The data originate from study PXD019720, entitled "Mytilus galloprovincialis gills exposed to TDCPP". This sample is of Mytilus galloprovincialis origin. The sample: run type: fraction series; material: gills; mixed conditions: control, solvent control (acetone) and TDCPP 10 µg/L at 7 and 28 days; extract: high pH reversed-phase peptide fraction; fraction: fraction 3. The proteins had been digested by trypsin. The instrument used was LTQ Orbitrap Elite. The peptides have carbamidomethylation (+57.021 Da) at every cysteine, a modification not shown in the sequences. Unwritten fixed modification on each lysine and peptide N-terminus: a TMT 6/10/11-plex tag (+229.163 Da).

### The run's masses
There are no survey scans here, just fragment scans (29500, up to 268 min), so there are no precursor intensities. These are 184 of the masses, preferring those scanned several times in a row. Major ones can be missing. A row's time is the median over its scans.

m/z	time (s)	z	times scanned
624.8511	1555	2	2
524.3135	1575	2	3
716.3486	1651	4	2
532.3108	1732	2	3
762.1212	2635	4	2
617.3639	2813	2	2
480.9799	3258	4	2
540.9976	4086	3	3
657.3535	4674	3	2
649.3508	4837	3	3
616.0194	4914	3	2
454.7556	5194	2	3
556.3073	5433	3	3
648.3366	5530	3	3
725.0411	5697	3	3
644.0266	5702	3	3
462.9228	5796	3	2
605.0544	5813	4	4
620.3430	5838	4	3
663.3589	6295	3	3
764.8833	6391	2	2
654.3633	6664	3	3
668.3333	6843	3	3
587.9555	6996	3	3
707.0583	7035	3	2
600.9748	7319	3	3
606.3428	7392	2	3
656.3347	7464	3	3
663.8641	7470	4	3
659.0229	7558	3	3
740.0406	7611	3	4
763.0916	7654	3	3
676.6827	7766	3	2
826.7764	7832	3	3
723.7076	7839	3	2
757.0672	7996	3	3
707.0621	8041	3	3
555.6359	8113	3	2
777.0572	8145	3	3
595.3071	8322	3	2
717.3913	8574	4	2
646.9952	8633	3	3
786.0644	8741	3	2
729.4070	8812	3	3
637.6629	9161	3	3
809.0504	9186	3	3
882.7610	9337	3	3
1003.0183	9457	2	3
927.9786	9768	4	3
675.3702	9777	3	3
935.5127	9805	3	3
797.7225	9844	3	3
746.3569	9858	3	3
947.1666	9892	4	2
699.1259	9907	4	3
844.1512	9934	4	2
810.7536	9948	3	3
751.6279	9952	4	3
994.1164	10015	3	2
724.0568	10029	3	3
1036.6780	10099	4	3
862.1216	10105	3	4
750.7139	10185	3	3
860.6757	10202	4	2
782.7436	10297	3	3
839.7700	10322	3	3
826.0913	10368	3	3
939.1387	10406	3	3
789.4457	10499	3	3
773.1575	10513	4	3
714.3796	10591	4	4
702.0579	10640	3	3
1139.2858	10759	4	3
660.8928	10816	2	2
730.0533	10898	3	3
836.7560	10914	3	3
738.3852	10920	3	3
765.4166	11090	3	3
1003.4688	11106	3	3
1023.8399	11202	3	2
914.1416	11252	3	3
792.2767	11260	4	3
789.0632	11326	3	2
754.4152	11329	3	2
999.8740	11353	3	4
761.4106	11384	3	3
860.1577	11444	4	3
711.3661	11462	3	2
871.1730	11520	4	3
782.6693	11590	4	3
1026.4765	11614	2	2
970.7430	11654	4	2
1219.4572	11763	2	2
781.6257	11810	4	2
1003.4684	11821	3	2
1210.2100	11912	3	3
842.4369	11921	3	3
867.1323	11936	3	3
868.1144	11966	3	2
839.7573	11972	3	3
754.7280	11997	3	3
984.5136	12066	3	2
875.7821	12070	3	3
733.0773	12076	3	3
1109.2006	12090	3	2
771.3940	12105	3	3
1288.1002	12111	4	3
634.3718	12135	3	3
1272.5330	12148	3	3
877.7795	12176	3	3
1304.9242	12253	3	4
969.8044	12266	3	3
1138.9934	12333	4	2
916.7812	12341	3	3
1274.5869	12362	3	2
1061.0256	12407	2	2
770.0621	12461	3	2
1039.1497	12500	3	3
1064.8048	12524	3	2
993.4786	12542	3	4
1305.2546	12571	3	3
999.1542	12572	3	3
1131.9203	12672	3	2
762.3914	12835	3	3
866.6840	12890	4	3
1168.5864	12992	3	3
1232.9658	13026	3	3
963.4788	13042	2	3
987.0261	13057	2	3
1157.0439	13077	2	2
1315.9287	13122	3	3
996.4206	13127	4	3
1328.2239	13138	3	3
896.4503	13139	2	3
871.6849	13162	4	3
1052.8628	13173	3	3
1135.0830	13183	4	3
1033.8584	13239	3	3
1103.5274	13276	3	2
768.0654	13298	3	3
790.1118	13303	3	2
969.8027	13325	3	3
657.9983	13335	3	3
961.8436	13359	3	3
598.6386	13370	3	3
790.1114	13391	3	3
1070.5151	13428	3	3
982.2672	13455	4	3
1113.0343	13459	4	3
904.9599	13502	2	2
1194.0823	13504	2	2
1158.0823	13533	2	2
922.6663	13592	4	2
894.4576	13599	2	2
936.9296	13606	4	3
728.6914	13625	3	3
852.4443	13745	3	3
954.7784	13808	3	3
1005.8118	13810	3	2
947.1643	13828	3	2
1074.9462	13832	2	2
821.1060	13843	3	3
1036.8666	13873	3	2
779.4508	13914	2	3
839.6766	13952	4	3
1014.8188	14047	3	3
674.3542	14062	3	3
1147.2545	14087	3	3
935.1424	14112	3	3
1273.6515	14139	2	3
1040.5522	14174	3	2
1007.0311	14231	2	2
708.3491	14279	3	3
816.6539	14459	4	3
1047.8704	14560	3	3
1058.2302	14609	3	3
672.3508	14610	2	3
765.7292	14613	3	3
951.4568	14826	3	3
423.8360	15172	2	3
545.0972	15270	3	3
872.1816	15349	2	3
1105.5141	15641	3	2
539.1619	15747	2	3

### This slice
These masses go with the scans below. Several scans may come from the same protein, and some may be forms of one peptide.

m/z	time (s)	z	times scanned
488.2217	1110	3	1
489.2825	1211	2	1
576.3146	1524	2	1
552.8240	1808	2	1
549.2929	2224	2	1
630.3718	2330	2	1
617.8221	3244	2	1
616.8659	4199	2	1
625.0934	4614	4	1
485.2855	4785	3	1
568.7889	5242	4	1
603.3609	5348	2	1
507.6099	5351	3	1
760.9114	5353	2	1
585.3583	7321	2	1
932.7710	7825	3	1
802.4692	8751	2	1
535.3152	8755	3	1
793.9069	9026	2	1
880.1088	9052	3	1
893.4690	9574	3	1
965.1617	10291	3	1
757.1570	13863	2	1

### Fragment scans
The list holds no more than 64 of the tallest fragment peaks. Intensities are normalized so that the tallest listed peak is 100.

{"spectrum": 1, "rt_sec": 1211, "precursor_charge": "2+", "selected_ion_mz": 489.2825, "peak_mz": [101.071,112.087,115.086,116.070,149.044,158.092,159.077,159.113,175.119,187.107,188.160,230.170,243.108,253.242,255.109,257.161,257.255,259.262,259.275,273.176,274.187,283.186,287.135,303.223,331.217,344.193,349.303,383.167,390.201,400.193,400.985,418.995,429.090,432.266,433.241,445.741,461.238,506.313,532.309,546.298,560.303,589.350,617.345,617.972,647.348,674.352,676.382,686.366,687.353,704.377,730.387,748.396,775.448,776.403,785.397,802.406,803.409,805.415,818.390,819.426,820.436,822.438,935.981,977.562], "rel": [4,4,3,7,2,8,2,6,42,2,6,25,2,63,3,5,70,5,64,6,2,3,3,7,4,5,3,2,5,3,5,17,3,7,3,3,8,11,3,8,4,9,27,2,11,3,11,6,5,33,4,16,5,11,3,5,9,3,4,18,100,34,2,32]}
Fragment matches: immonium Q (101.07) | immonium R-NH3 (112.09) | y1-NH3 (158.09) | y1 (175.12) | tag ion (230.17) | y2-NH3 (257.16) | y2 (274.19) | int TGQ (287.14) | a1 (303.22) | b1 (331.22) | y3-NH3 (344.19) | b2 (432.27) | y5 (546.30) | a4 (589.35) | b4 (617.35) | y6 (647.35) | a5 (676.38) | b5-H2O (686.37) | b5-NH3 (687.35) | b5 (704.38) | parent (977.56)
Likeliest peptide: TTGQSVR, probability 60%
From: T-complex protein 1 subunit alpha (MGAL_10B085441, A0A8B6DIG2), if the peptide is right

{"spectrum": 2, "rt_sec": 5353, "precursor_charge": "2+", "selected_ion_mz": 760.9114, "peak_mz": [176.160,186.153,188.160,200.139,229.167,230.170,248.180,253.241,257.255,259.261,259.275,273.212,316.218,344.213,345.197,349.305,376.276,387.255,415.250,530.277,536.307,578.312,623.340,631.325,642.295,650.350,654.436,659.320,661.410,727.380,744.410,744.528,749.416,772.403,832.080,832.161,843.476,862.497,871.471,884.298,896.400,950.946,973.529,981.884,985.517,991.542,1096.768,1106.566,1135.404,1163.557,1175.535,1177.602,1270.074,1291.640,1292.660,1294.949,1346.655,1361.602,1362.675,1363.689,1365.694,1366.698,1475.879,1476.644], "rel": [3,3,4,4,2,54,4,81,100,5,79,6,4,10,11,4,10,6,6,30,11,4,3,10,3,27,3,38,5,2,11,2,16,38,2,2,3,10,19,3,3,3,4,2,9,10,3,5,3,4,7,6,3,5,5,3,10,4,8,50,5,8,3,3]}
Fragment matches: tag ion (230.17) | a1 (316.22) | b1 (344.21) | y1 (376.28) | a2 (387.26) | b2 (415.25) | b3 (530.28) | y2 (536.31) | a4 (631.33) | b4-NH3 (642.30) | y3 (650.35) | b4 (659.32) | a5 (744.41) | y4 (749.42) | b5 (772.40) | a6 (843.48) | y5 (862.50) | b6 (871.47) | y6-H2O (973.53) | b7 (985.52) | y6 (991.54) | y7 (1106.57) | y8 (1177.60)
Likeliest peptide: NADELVNCK, probability 99%
From: T-complex protein 1 subunit alpha (MGAL_10B085441, A0A8B6DIG2)

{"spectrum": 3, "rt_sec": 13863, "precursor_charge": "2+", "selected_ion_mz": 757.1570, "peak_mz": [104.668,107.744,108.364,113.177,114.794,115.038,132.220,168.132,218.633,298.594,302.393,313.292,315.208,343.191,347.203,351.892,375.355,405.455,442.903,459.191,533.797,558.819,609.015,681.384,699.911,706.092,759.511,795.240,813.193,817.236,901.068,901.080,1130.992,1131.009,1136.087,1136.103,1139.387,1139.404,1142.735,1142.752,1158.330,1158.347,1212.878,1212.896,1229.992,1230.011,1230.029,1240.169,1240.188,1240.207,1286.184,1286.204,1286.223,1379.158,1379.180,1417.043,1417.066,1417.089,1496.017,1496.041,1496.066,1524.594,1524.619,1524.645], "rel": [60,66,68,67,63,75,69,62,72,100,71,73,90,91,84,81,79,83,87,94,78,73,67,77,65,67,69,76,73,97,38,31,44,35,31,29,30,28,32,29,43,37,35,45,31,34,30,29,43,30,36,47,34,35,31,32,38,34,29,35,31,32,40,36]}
Fragment matches: none
Likeliest peptide: unknown

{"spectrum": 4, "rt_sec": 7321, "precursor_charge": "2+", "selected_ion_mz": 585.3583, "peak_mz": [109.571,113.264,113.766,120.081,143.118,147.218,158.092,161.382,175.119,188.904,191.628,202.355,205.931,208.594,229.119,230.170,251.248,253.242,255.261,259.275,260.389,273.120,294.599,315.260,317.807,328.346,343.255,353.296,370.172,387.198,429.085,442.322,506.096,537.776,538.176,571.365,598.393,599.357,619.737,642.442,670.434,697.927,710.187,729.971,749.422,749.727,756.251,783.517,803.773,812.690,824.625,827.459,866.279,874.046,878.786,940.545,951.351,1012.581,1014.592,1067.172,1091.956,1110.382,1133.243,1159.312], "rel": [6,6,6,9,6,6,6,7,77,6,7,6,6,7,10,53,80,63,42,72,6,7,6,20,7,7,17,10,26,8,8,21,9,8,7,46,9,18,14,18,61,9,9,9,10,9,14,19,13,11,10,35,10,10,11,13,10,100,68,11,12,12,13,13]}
Fragment matches: y1-NH3 (158.09) | y1 (175.12) | tag ion (230.17) | y2-NH3 (273.12) | a1 (315.26) | b1 (343.26) | y3-NH3 (370.17) | y3 (387.20) | b2 (442.32) | b3 (571.37) | y5 (599.36) | a4 (642.44) | b4 (670.43) | b5 (783.52) | y7 (827.46)
Likeliest peptide: LVEVLPDR, probability 99%
From: Dynein heavy chain, axonemal (MGAL_10B089675, A0A8B6FDU3)

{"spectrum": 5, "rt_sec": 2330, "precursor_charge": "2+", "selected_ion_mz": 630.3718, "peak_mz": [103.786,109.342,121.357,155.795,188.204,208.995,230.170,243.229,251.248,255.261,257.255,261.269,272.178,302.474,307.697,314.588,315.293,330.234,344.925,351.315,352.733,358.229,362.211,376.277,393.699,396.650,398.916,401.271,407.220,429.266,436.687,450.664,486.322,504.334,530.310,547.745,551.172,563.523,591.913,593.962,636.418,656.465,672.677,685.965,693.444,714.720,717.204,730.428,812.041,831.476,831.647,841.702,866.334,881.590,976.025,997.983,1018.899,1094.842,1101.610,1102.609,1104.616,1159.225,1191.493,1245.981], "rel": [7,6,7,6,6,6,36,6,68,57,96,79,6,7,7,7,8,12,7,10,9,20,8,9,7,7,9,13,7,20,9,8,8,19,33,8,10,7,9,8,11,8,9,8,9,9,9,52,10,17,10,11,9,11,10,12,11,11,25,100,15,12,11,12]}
Fragment matches: tag ion (230.17) | a1 (330.23) | b1 (358.23) | y1 (376.28) | a2 (401.27) | b2 (429.27) | y2-H2O (486.32) | y2 (504.33) | b3 (530.31) | y4 (730.43) | y5 (831.48)
Likeliest peptide: QATPEQK, probability 90%
From: Acyl-coenzyme A oxidase (MGAL_10B036299, A0A8B6CAR6)

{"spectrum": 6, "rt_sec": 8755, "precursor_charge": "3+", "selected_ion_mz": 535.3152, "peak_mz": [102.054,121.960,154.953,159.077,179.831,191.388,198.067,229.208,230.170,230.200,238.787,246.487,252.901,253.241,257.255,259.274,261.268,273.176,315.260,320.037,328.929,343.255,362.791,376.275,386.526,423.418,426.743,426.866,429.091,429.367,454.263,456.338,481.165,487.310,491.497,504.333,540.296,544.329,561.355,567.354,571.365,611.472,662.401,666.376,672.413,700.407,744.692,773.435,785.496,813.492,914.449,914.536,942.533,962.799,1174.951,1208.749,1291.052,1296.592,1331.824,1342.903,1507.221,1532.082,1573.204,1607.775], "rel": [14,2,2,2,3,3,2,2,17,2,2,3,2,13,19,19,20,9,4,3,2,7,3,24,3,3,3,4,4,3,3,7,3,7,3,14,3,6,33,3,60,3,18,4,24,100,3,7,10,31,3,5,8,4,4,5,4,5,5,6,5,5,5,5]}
Fragment matches: immonium E (102.05) | int TG (159.08) | tag ion (230.17) | a1 (315.26) | b1 (343.26) | y1 (376.28) | b2 (456.34) | y2-NH3 (487.31) | y2 (504.33) | y3-NH3 (544.33) | y3 (561.36) | b3 (571.37) | y4 (662.40) | a4 (672.41) | b4 (700.41) | y5-H2O (773.44) | a5 (785.50) | b5 (813.49) | a6 (914.54) | b6 (942.53)
Likeliest peptide: LLDELETGQK, probability 99%
From: Ubiquitin-conjugating enzyme E2 variant (MGAL_10B016282, A0A8B6BF35)

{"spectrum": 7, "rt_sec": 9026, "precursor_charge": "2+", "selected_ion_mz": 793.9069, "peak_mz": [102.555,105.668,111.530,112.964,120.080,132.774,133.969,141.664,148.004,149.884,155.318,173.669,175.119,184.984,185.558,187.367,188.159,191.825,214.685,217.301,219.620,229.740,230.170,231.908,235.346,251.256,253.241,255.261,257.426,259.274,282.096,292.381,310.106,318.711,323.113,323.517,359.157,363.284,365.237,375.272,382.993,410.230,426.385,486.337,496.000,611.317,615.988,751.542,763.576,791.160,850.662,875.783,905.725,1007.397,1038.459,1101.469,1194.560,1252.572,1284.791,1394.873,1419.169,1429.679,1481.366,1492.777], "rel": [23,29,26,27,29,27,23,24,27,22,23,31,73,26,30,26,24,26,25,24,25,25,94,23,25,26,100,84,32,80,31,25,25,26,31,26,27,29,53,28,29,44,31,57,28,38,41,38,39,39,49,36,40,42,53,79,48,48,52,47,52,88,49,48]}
Fragment matches: y1 (175.12) | tag ion (230.17) | a1 (365.24) | y4 (486.34) | b6 (1101.47) | y9 (1194.56)
Likeliest peptide: YYWEDDVIVR, probability 30%
From: Dynein axonemal heavy chain 7 (MGAL_10B059751, A0A8B6GAC6), if the peptide is right

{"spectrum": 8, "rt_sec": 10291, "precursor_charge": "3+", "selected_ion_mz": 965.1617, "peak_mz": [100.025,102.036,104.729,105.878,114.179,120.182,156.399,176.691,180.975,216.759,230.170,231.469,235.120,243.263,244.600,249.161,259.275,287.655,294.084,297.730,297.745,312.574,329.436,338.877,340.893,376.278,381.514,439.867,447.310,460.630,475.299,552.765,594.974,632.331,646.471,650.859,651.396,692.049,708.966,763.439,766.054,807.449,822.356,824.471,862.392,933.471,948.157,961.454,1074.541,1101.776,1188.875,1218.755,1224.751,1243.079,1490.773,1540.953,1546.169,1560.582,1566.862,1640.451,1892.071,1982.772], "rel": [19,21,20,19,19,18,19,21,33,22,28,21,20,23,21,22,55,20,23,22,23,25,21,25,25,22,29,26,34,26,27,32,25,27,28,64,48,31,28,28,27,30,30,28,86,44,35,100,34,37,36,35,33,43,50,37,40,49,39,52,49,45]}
Fragment matches: tag ion (230.17) | y1 (376.28) | y2 (447.31) | b7 (862.39) | b8 (961.45) | b9 (1074.54) | y12 (1490.77)
Likeliest peptide: AAGDTCGVLSEIPETTGAMNEIAK, probability 90%
From: a variant or close relative of Uncharacterized protein (MGAL_10B020862, A0A8B6ERS9)

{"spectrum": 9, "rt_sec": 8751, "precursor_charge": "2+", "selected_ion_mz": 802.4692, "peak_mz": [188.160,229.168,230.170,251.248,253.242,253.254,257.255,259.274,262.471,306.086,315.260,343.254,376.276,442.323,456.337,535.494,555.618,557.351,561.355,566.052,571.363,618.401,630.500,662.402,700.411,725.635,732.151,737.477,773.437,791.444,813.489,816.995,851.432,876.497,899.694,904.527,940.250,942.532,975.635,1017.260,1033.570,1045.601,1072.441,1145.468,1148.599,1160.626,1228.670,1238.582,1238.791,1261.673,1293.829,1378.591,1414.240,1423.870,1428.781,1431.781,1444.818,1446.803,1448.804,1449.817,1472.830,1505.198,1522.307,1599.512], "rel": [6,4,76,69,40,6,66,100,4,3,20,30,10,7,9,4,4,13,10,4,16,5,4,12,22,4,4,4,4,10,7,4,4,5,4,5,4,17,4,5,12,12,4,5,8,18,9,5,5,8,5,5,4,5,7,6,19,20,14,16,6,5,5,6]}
The same neutral mass as scan 6, in a different charge state and at about the same time. Shared peaks include scan 6's b2, b3, b4, b5, b6, y1, y3 and y4.
Fragment matches: tag ion (230.17) | a1 (315.26) | b1 (343.25) | y1 (376.28) | b2 (456.34) | y3 (561.36) | b3 (571.36) | y4 (662.40) | b4 (700.41) | y5-H2O (773.44) | y5 (791.44) | b5 (813.49) | y6 (904.53) | b6 (942.53) | y7 (1033.57) | y8 (1148.60) | b9 (1228.67) | y9 (1261.67)
Likeliest peptide: LLDELETGQK, probability 99%
From: Ubiquitin-conjugating enzyme E2 variant (MGAL_10B016282, A0A8B6BF35)

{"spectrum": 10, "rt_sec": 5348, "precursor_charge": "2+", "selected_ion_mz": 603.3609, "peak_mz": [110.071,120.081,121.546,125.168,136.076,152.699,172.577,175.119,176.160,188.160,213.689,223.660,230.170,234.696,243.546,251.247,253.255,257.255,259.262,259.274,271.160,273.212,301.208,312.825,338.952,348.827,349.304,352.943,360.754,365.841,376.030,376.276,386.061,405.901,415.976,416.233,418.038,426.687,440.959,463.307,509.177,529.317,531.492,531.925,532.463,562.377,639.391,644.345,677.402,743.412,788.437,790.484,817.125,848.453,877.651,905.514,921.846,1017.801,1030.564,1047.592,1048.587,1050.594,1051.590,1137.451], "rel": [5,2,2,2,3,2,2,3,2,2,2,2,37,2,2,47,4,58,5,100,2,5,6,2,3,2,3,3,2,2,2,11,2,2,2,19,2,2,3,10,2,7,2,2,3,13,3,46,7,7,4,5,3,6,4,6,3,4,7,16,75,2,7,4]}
Fragment matches: tag ion (230.17) | a1 (273.21) | b1 (301.21) | y1 (376.28) | b2 (416.23) | y2 (463.31) | b3 (529.32) | y3 (562.38) | b4 (644.35) | y4 (677.40) | b5 (743.41) | y5 (790.48) | y6 (905.51)
Likeliest peptide: ADLDVSK, probability 99%
From: Uncharacterized protein (MGAL_10B076782, A0A8B6E953)

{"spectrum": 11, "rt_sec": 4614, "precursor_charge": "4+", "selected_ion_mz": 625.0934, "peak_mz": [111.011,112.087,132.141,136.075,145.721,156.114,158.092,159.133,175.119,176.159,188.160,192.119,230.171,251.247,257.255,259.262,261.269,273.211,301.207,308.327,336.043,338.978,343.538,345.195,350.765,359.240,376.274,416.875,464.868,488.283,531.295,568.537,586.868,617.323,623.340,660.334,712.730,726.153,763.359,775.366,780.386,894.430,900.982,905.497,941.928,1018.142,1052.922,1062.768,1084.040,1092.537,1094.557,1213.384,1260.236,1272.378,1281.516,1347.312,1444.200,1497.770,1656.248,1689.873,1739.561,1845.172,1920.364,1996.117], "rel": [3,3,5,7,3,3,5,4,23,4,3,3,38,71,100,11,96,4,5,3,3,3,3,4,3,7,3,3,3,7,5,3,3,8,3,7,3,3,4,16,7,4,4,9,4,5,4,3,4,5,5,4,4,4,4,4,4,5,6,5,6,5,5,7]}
Fragment matches: immonium R-NH3 (112.09) | immonium Y (136.08) | y1-NH3 (158.09) | y1 (175.12) | tag ion (230.17) | a1 (273.21) | b1 (301.21) | y3 (359.24) | y4 (488.28) | b3 (531.30) | y5 (617.32) | b4 (660.33) | y6-NH3 (763.36) | b5 (775.37) | y6 (780.39) | y7 (894.43)
Likeliest peptide: ATEEDKNKNYEEALR, probability 99%
From: vesicle-fusing ATPase (MGAL_10B041428, A0A8B6GF72)

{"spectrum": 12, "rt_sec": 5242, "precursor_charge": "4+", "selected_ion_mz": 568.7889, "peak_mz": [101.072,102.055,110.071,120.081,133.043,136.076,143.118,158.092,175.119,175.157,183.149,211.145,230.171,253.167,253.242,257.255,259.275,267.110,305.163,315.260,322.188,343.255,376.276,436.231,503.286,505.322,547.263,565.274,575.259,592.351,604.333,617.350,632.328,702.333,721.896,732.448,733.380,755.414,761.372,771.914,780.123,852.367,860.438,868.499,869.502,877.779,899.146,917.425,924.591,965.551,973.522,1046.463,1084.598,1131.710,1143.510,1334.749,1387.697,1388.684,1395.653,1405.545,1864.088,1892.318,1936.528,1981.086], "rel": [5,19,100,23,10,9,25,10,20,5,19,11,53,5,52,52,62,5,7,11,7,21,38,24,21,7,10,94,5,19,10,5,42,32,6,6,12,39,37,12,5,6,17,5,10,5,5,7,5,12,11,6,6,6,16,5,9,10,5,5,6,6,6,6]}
Fragment matches: immonium E (102.06) | immonium H (110.07) | immonium F (120.08) | immonium C(cam) (133.04) | y1-NH3 (158.09) | y1 (175.12) | tag ion (230.17) | int HE (267.11) | y2-NH3 (305.16) | a1 (315.26) | y2 (322.19) | b1 (343.26) | y3 (436.23) | b2 (503.29) | y4-H2O (547.26) | y4 (565.27) | a3 (604.33) | b3 (632.33) | y5 (702.33) | a4 (733.38) | b4 (761.37) | b5 (860.44) | y7 (917.43) | b6 (973.52) | y8 (1046.46) | y9 (1143.51)
Likeliest peptide: ICEEVIRPENTHENFR, probability 99%
From: Dynein axonemal heavy chain 7 (MGAL_10B059751, A0A8B6GAC6)

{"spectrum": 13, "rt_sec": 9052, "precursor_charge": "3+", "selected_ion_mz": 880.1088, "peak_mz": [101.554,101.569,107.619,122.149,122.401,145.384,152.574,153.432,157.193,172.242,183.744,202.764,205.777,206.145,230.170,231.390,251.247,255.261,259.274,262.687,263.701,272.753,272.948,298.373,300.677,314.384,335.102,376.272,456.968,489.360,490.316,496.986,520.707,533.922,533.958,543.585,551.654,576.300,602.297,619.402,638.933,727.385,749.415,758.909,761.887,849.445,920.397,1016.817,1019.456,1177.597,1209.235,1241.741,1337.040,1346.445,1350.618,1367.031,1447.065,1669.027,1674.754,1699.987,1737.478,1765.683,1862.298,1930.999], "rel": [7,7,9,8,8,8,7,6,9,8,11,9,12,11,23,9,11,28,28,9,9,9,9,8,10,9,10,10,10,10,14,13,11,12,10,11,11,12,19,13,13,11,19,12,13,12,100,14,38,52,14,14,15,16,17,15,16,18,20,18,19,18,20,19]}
Fragment matches: tag ion (230.17) | y1 (376.27) | y2 (490.32) | b4 (602.30) | y5 (749.42) | b7 (920.40) | b8 (1019.46) | y9 (1177.60)
Likeliest peptide: EAGDTCGVLSEIPETTGAMNK, probability 90%
From: Uncharacterized protein (MGAL_10B020862, A0A8B6ERS9)

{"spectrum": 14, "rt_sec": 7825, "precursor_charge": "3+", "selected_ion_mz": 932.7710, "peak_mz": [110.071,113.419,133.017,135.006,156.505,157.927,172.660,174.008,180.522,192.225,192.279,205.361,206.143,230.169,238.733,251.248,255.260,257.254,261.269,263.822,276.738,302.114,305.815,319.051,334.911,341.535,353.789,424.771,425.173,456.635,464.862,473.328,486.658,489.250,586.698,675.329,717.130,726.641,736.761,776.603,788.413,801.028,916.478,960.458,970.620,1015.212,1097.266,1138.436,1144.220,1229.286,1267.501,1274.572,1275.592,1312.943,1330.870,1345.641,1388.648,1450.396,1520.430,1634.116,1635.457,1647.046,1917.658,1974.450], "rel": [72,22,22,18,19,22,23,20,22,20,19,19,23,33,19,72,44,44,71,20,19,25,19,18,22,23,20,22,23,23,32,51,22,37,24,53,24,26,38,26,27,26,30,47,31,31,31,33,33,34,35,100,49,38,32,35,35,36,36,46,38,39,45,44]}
Fragment matches: immonium H (110.07) | tag ion (230.17) | y2 (473.33) | b3 (489.25) | b4 (675.33) | b5 (788.41) | b7 (960.46) | b10 (1274.57) | y9-CH4SO (1345.64)
Likeliest peptide: GSDWLGDQDAIHYM[+15.9949]CEEAPK, probability 90%
From: Succinate dehydrogenase (Ubiquinone) flavoprotein subunit (MGAL_10B018239, A0A8B6D2H6)

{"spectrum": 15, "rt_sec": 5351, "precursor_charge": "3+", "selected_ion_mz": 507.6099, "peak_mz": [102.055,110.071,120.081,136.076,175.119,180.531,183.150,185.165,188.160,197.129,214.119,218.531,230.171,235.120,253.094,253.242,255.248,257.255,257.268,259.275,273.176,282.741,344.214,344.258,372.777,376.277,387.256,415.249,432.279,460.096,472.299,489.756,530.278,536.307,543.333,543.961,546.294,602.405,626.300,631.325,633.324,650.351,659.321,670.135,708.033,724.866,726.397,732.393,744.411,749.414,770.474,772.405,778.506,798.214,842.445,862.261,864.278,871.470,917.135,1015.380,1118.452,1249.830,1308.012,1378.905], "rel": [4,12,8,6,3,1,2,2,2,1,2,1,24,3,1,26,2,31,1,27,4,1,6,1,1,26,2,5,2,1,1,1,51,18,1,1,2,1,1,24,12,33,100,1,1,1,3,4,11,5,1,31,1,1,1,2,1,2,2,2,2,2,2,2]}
The same neutral mass as scan 2, at another charge and at about the same time. The peaks in common include that scan's b3, b4, b5, b6, y1, y2, y3 and y4.
Fragment matches: immonium E (102.06) | int VN (214.12) | tag ion (230.17) | b1 (344.21) | y1 (376.28) | a2 (387.26) | b2 (415.25) | b3 (530.28) | y2 (536.31) | a4 (631.33) | y3-NH3 (633.32) | y3 (650.35) | b4 (659.32) | y4-NH3 (732.39) | a5 (744.41) | y4 (749.41) | b5 (772.41) | b6 (871.47)
Likeliest peptide: NADELVNCK, probability 99%
From: T-complex protein 1 subunit alpha (MGAL_10B085441, A0A8B6DIG2)

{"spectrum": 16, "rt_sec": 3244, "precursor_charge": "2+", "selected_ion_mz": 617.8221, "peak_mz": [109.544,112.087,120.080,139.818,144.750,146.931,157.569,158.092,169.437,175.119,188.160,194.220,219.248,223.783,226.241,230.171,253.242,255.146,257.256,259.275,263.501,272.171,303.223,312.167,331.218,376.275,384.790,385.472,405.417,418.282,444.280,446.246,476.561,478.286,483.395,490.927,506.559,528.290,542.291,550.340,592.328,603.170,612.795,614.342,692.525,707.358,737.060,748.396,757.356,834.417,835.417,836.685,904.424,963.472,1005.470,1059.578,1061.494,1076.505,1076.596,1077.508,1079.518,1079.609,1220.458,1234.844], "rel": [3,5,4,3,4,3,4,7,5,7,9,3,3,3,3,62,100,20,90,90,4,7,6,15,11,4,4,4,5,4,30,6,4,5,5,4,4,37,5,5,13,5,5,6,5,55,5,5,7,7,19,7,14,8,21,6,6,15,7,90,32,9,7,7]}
Fragment matches: immonium R-NH3 (112.09) | immonium F (120.08) | y1-NH3 (158.09) | y1 (175.12) | tag ion (230.17) | y2-NH3 (255.15) | y2 (272.17) | a1 (303.22) | y3-NH3 (312.17) | b1 (331.22) | b2 (478.29) | y5 (528.29) | b3 (592.33) | b4 (707.36) | y7 (757.36) | b5 (835.42) | y8 (904.42) | b7 (963.47)
Likeliest peptide: TFNDQAGPR, probability 99%
From: Dynein axonemal heavy chain 7 (MGAL_10B059751, A0A8B6GAC6)

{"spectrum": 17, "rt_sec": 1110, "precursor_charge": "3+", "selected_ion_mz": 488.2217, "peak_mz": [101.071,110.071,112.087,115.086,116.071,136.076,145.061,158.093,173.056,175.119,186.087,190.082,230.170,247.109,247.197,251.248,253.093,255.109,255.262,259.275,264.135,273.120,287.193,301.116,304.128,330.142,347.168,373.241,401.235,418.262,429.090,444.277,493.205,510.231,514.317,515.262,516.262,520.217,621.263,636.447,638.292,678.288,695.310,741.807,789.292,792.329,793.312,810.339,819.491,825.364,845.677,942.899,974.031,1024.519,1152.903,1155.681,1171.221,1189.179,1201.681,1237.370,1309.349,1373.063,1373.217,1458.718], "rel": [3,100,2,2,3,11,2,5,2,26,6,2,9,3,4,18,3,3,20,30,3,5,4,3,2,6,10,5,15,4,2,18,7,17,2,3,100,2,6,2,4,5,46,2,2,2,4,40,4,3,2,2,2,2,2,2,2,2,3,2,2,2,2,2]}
Fragment matches: immonium Q (101.07) | immonium H (110.07) | immonium R-NH3 (112.09) | immonium Y (136.08) | int DG-CO (145.06) | y1-NH3 (158.09) | int DG (173.06) | y1 (175.12) | int GQ (186.09) | tag ion (230.17) | y4-NH3²⁺ (247.11) | int DH (253.09) | y2-NH3 (273.12) | b1 (287.19) | int DGQ (301.12) | y3-NH3 (330.14) | y3 (347.17) | a2 (373.24) | b2 (401.24) | y4-NH3 (493.21) | y4 (510.23) | b3 (516.26) | y5-NH3 (621.26) | y5 (638.29) | y6-NH3 (678.29) | y6 (695.31) | y7-H2O (792.33) | y7-NH3 (793.31) | y7 (810.34) | b6 (825.36)
Likeliest peptide: GNDHDGQYGDR, probability 99%
From: Eukaryotic translation initiation factor 4H (MGAL_10B006595, A0A8B6C3A0)

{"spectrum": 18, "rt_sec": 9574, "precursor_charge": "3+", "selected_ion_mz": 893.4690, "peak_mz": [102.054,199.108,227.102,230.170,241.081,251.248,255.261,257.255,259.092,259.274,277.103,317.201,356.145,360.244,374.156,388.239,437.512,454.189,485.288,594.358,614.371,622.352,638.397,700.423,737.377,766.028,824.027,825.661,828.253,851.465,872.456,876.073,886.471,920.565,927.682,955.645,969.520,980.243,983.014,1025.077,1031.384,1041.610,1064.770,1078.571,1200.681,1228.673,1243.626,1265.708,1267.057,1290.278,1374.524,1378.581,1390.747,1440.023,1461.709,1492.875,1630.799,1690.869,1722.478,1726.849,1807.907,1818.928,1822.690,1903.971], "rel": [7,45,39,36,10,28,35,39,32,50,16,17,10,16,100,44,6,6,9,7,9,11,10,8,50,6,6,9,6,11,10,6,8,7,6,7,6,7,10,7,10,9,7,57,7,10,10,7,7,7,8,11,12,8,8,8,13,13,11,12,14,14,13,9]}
Fragment matches: immonium E (102.05) | tag ion (230.17) | y2-H2O (259.09) | y2 (277.10) | b1 (317.20) | y3-H2O (356.15) | a2 (360.24) | y3 (374.16) | b2 (388.24) | b3 (485.29) | a4 (594.36) | b4 (622.35) | int DKIN (700.42) | b5 (737.38) | b8 (1078.57)
Likeliest peptide: SAPHDLIDKINDGELEVPEE, probability 90%
From: Large ribosomal subunit protein uL11 (MGAL_10B088256, A0A8B6CEW5)

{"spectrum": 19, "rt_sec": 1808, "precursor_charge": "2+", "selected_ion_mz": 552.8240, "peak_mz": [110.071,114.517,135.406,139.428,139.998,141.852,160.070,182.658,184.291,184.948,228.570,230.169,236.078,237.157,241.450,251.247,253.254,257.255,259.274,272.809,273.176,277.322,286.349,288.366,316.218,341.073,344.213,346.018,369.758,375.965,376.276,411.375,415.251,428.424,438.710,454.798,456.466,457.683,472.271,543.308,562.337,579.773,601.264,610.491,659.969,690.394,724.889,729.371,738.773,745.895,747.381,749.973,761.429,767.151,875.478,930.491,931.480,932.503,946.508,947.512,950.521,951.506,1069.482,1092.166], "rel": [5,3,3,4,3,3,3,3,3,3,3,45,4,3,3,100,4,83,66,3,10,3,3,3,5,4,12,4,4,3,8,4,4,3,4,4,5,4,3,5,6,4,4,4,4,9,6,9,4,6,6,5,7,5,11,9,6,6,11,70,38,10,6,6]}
Fragment matches: tag ion (230.17) | a1 (316.22) | b1 (344.21) | y1 (376.28) | b2 (415.25) | b3 (472.27) | b4 (543.31) | y3 (562.34) | y5 (690.39) | b6 (729.37) | y6 (761.43)
Likeliest peptide: NAGAGEK, probability 90%
From: Metalloendopeptidase (MGAL_10B021822, A0A8B6HR08)

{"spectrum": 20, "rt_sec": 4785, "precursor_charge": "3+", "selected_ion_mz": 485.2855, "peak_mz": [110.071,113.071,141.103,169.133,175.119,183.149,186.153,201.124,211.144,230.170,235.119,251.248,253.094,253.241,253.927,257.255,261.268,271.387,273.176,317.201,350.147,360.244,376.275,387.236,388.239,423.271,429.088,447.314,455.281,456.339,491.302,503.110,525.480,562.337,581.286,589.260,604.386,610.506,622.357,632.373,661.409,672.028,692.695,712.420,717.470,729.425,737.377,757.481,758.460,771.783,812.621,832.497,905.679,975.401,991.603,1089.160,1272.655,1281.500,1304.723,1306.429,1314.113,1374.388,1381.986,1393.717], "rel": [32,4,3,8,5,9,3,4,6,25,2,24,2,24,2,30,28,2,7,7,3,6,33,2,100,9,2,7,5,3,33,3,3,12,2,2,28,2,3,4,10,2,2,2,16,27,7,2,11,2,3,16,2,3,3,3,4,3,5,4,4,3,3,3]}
Against scan 18, the neutral mass is about 1224.55 Da lighter. Recurring here: scan 18's b1, b2 and b5.
Fragment matches: immonium H (110.07) | tag ion (230.17) | int PH (235.12) | int HD (253.09) | b1 (317.20) | int PHD (350.15) | a2 (360.24) | y1 (376.28) | b2 (388.24) | y2 (491.30) | y3 (604.39) | y4 (717.47) | b5 (737.38) | y5 (832.50)
Likeliest peptide: SAPHDLIDK, probability 99%
From: Large ribosomal subunit protein uL11 (MGAL_10B088256, A0A8B6CEW5)

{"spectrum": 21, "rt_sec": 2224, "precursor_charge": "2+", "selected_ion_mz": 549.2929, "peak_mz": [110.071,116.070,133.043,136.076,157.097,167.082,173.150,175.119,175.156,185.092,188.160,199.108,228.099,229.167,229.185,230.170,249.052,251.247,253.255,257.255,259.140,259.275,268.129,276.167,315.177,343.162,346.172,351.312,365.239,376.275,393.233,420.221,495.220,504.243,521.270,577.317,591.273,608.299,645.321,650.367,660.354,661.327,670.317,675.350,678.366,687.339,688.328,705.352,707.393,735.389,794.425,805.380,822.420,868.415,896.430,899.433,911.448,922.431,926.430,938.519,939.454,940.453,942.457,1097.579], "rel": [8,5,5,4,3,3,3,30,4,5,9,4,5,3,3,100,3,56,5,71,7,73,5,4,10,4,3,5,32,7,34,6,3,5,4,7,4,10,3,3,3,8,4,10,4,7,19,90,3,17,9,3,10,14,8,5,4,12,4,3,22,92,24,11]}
Fragment matches: immonium Y (136.08) | y1 (175.12) | tag ion (230.17) | y2-NH3 (259.14) | y2 (276.17) | int PSTG (343.16) | y3-NH3 (346.17) | a1 (365.24) | b1 (393.23) | y4 (420.22) | y5-NH3 (504.24) | y5 (521.27) | b3 (577.32) | y6-NH3 (591.27) | y6 (608.30) | a4 (650.37) | b4-H2O (660.35) | b4 (678.37) | y7-H2O (687.34) | y7-NH3 (688.33) | y7 (705.35) | a5 (707.39) | b5 (735.39) | a6 (794.43) | b6 (822.42) | parent (1097.58)
Likeliest peptide: YPSTGSTR, probability 99%
From: RRM domain-containing protein (MGAL_10B062529, A0A8B6EXY4)

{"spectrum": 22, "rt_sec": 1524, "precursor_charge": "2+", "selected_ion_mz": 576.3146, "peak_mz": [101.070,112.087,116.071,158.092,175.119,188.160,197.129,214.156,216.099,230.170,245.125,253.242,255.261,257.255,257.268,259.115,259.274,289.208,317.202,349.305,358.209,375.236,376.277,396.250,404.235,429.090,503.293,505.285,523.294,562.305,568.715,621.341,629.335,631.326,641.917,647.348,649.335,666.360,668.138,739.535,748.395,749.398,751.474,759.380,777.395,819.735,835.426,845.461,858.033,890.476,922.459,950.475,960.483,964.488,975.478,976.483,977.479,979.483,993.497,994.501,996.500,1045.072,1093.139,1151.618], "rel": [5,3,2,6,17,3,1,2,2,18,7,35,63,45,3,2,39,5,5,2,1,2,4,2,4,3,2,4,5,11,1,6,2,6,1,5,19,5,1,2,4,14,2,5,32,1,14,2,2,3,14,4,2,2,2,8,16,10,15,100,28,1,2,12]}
Fragment matches: immonium Q (101.07) | immonium R-NH3 (112.09) | y1-NH3 (158.09) | y1 (175.12) | tag ion (230.17) | y2-NH3 (245.13) | a1 (289.21) | b1 (317.20) | y3-NH3 (358.21) | y3 (375.24) | b2 (404.24) | y4 (503.29) | b3 (505.29) | b4 (562.31) | a5 (621.34) | y6-H2O (629.34) | b5-H2O (631.33) | y6 (647.35) | b5 (649.34) | y7 (748.40) | a6 (749.40) | b6-H2O (759.38) | b6 (777.40) | y8 (835.43) | b7 (890.48) | b8-NH3 (960.48) | parent (1151.62)
Likeliest peptide: SSTGSQISR, probability 99%
From: Succinate dehydrogenase (Ubiquinone) flavoprotein subunit (MGAL_10B018239, A0A8B6D2H6)

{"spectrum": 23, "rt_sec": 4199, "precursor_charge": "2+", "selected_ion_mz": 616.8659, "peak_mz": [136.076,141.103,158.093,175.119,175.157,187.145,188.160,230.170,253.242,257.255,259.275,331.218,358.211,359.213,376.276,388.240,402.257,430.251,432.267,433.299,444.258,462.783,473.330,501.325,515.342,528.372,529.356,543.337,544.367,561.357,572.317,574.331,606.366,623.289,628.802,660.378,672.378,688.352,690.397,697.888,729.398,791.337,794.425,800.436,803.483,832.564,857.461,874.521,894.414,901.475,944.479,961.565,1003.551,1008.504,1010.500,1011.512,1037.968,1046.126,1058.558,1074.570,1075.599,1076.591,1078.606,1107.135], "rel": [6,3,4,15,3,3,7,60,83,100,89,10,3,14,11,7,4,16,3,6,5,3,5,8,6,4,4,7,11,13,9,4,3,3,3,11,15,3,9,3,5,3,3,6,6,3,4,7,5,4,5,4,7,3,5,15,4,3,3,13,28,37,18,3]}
Fragment matches: tag ion (230.17) | a1 (331.22) | b1 (359.21) | y1 (376.28) | a2 (402.26) | b2 (430.25) | y2 (433.30) | a3 (515.34) | b3 (543.34) | y4 (561.36) | b4 (672.38) | y5 (690.40) | b5 (729.40) | b6 (800.44) | y6 (803.48) | b7 (857.46) | y7 (874.52)
Likeliest peptide: EALEGAGK, probability 99%
From: ATP-binding cassette, subfamily B (MDR/TAP), member 1 (MGAL_10B000800, A0A8B6DW57)

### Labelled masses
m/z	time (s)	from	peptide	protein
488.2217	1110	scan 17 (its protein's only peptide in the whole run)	GNDHDGQYGDR	Eukaryotic translation initiation factor 4H (A0A8B6C3A0) (rests on one peptide)
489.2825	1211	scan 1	TTGQSVR (uncertain)	T-complex protein 1 subunit alpha (A0A8B6DIG2), if the peptide is right
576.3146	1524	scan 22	SSTGSQISR	Succinate dehydrogenase (Ubiquinone) flavoprotein subunit (A0A8B6D2H6)
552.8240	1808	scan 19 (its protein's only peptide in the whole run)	NAGAGEK	Metalloendopeptidase (A0A8B6HR08) (rests on one peptide)
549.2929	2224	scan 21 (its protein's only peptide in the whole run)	YPSTGSTR	RRM domain-containing protein (A0A8B6EXY4) (rests on one peptide)
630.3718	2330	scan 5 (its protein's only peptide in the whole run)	QATPEQK	Acyl-coenzyme A oxidase (A0A8B6CAR6) (rests on one peptide)
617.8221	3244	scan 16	TFNDQAGPR	Dynein axonemal heavy chain 7 (A0A8B6GAC6)
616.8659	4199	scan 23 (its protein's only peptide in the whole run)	EALEGAGK	ATP-binding cassette, subfamily B (MDR/TAP), member 1 (A0A8B6DW57) (rests on one peptide)
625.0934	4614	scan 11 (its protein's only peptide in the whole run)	ATEEDKNKNYEEALR	vesicle-fusing ATPase (A0A8B6GF72) (rests on one peptide)
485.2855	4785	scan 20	SAPHDLIDK	Large ribosomal subunit protein uL11 (A0A8B6CEW5)
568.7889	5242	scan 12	ICEEVIRPENTHENFR	Dynein axonemal heavy chain 7 (A0A8B6GAC6)
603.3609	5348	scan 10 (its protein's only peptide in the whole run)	ADLDVSK	Uncharacterized protein (A0A8B6E953) (rests on one peptide)
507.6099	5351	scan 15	NADELVNCK	T-complex protein 1 subunit alpha (A0A8B6DIG2)
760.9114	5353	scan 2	NADELVNCK	T-complex protein 1 subunit alpha (A0A8B6DIG2)
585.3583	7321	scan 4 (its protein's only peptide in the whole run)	LVEVLPDR	Dynein heavy chain, axonemal (A0A8B6FDU3) (rests on one peptide)
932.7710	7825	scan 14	GSDWLGDQDAIHYM[+15.9949]CEEAPK	Succinate dehydrogenase (Ubiquinone) flavoprotein subunit (A0A8B6D2H6)
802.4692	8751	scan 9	LLDELETGQK	Ubiquitin-conjugating enzyme E2 variant (A0A8B6BF35)
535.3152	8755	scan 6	LLDELETGQK	Ubiquitin-conjugating enzyme E2 variant (A0A8B6BF35)
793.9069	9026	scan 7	YYWEDDVIVR (only a guess)	Dynein axonemal heavy chain 7 (A0A8B6GAC6), if the peptide is right
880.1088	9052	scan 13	EAGDTCGVLSEIPETTGAMNK	Uncharacterized protein (A0A8B6ERS9)
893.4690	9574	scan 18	SAPHDLIDKINDGELEVPEE	Large ribosomal subunit protein uL11 (A0A8B6CEW5)
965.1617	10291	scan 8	AAGDTCGVLSEIPETTGAMNEIAK	a variant or close relative of Uncharacterized protein (A0A8B6ERS9)
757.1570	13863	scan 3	unassigned	-

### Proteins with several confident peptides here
- Scans 8 and 13: 2 peptides of Uncharacterized protein (MGAL_10B020862, A0A8B6ERS9) or of its close relatives.
- Scans 12 and 16: 2 peptides of Dynein axonemal heavy chain 7 (MGAL_10B059751, A0A8B6GAC6). These scans cover residues 116-124 and 2800-2815 of its 3324 residues. Scan 7 may belong here too.
- Scans 14 and 22: 2 peptides of Succinate dehydrogenase (Ubiquinone) flavoprotein subunit (MGAL_10B018239, A0A8B6D2H6). These scans cover residues 48-56 and 132-151 of its 442 residues.
- Scans 18 and 20: 2 peptides of Large ribosomal subunit protein uL11 (MGAL_10B088256, A0A8B6CEW5). These scans cover residues 146-165 of its 165 residues.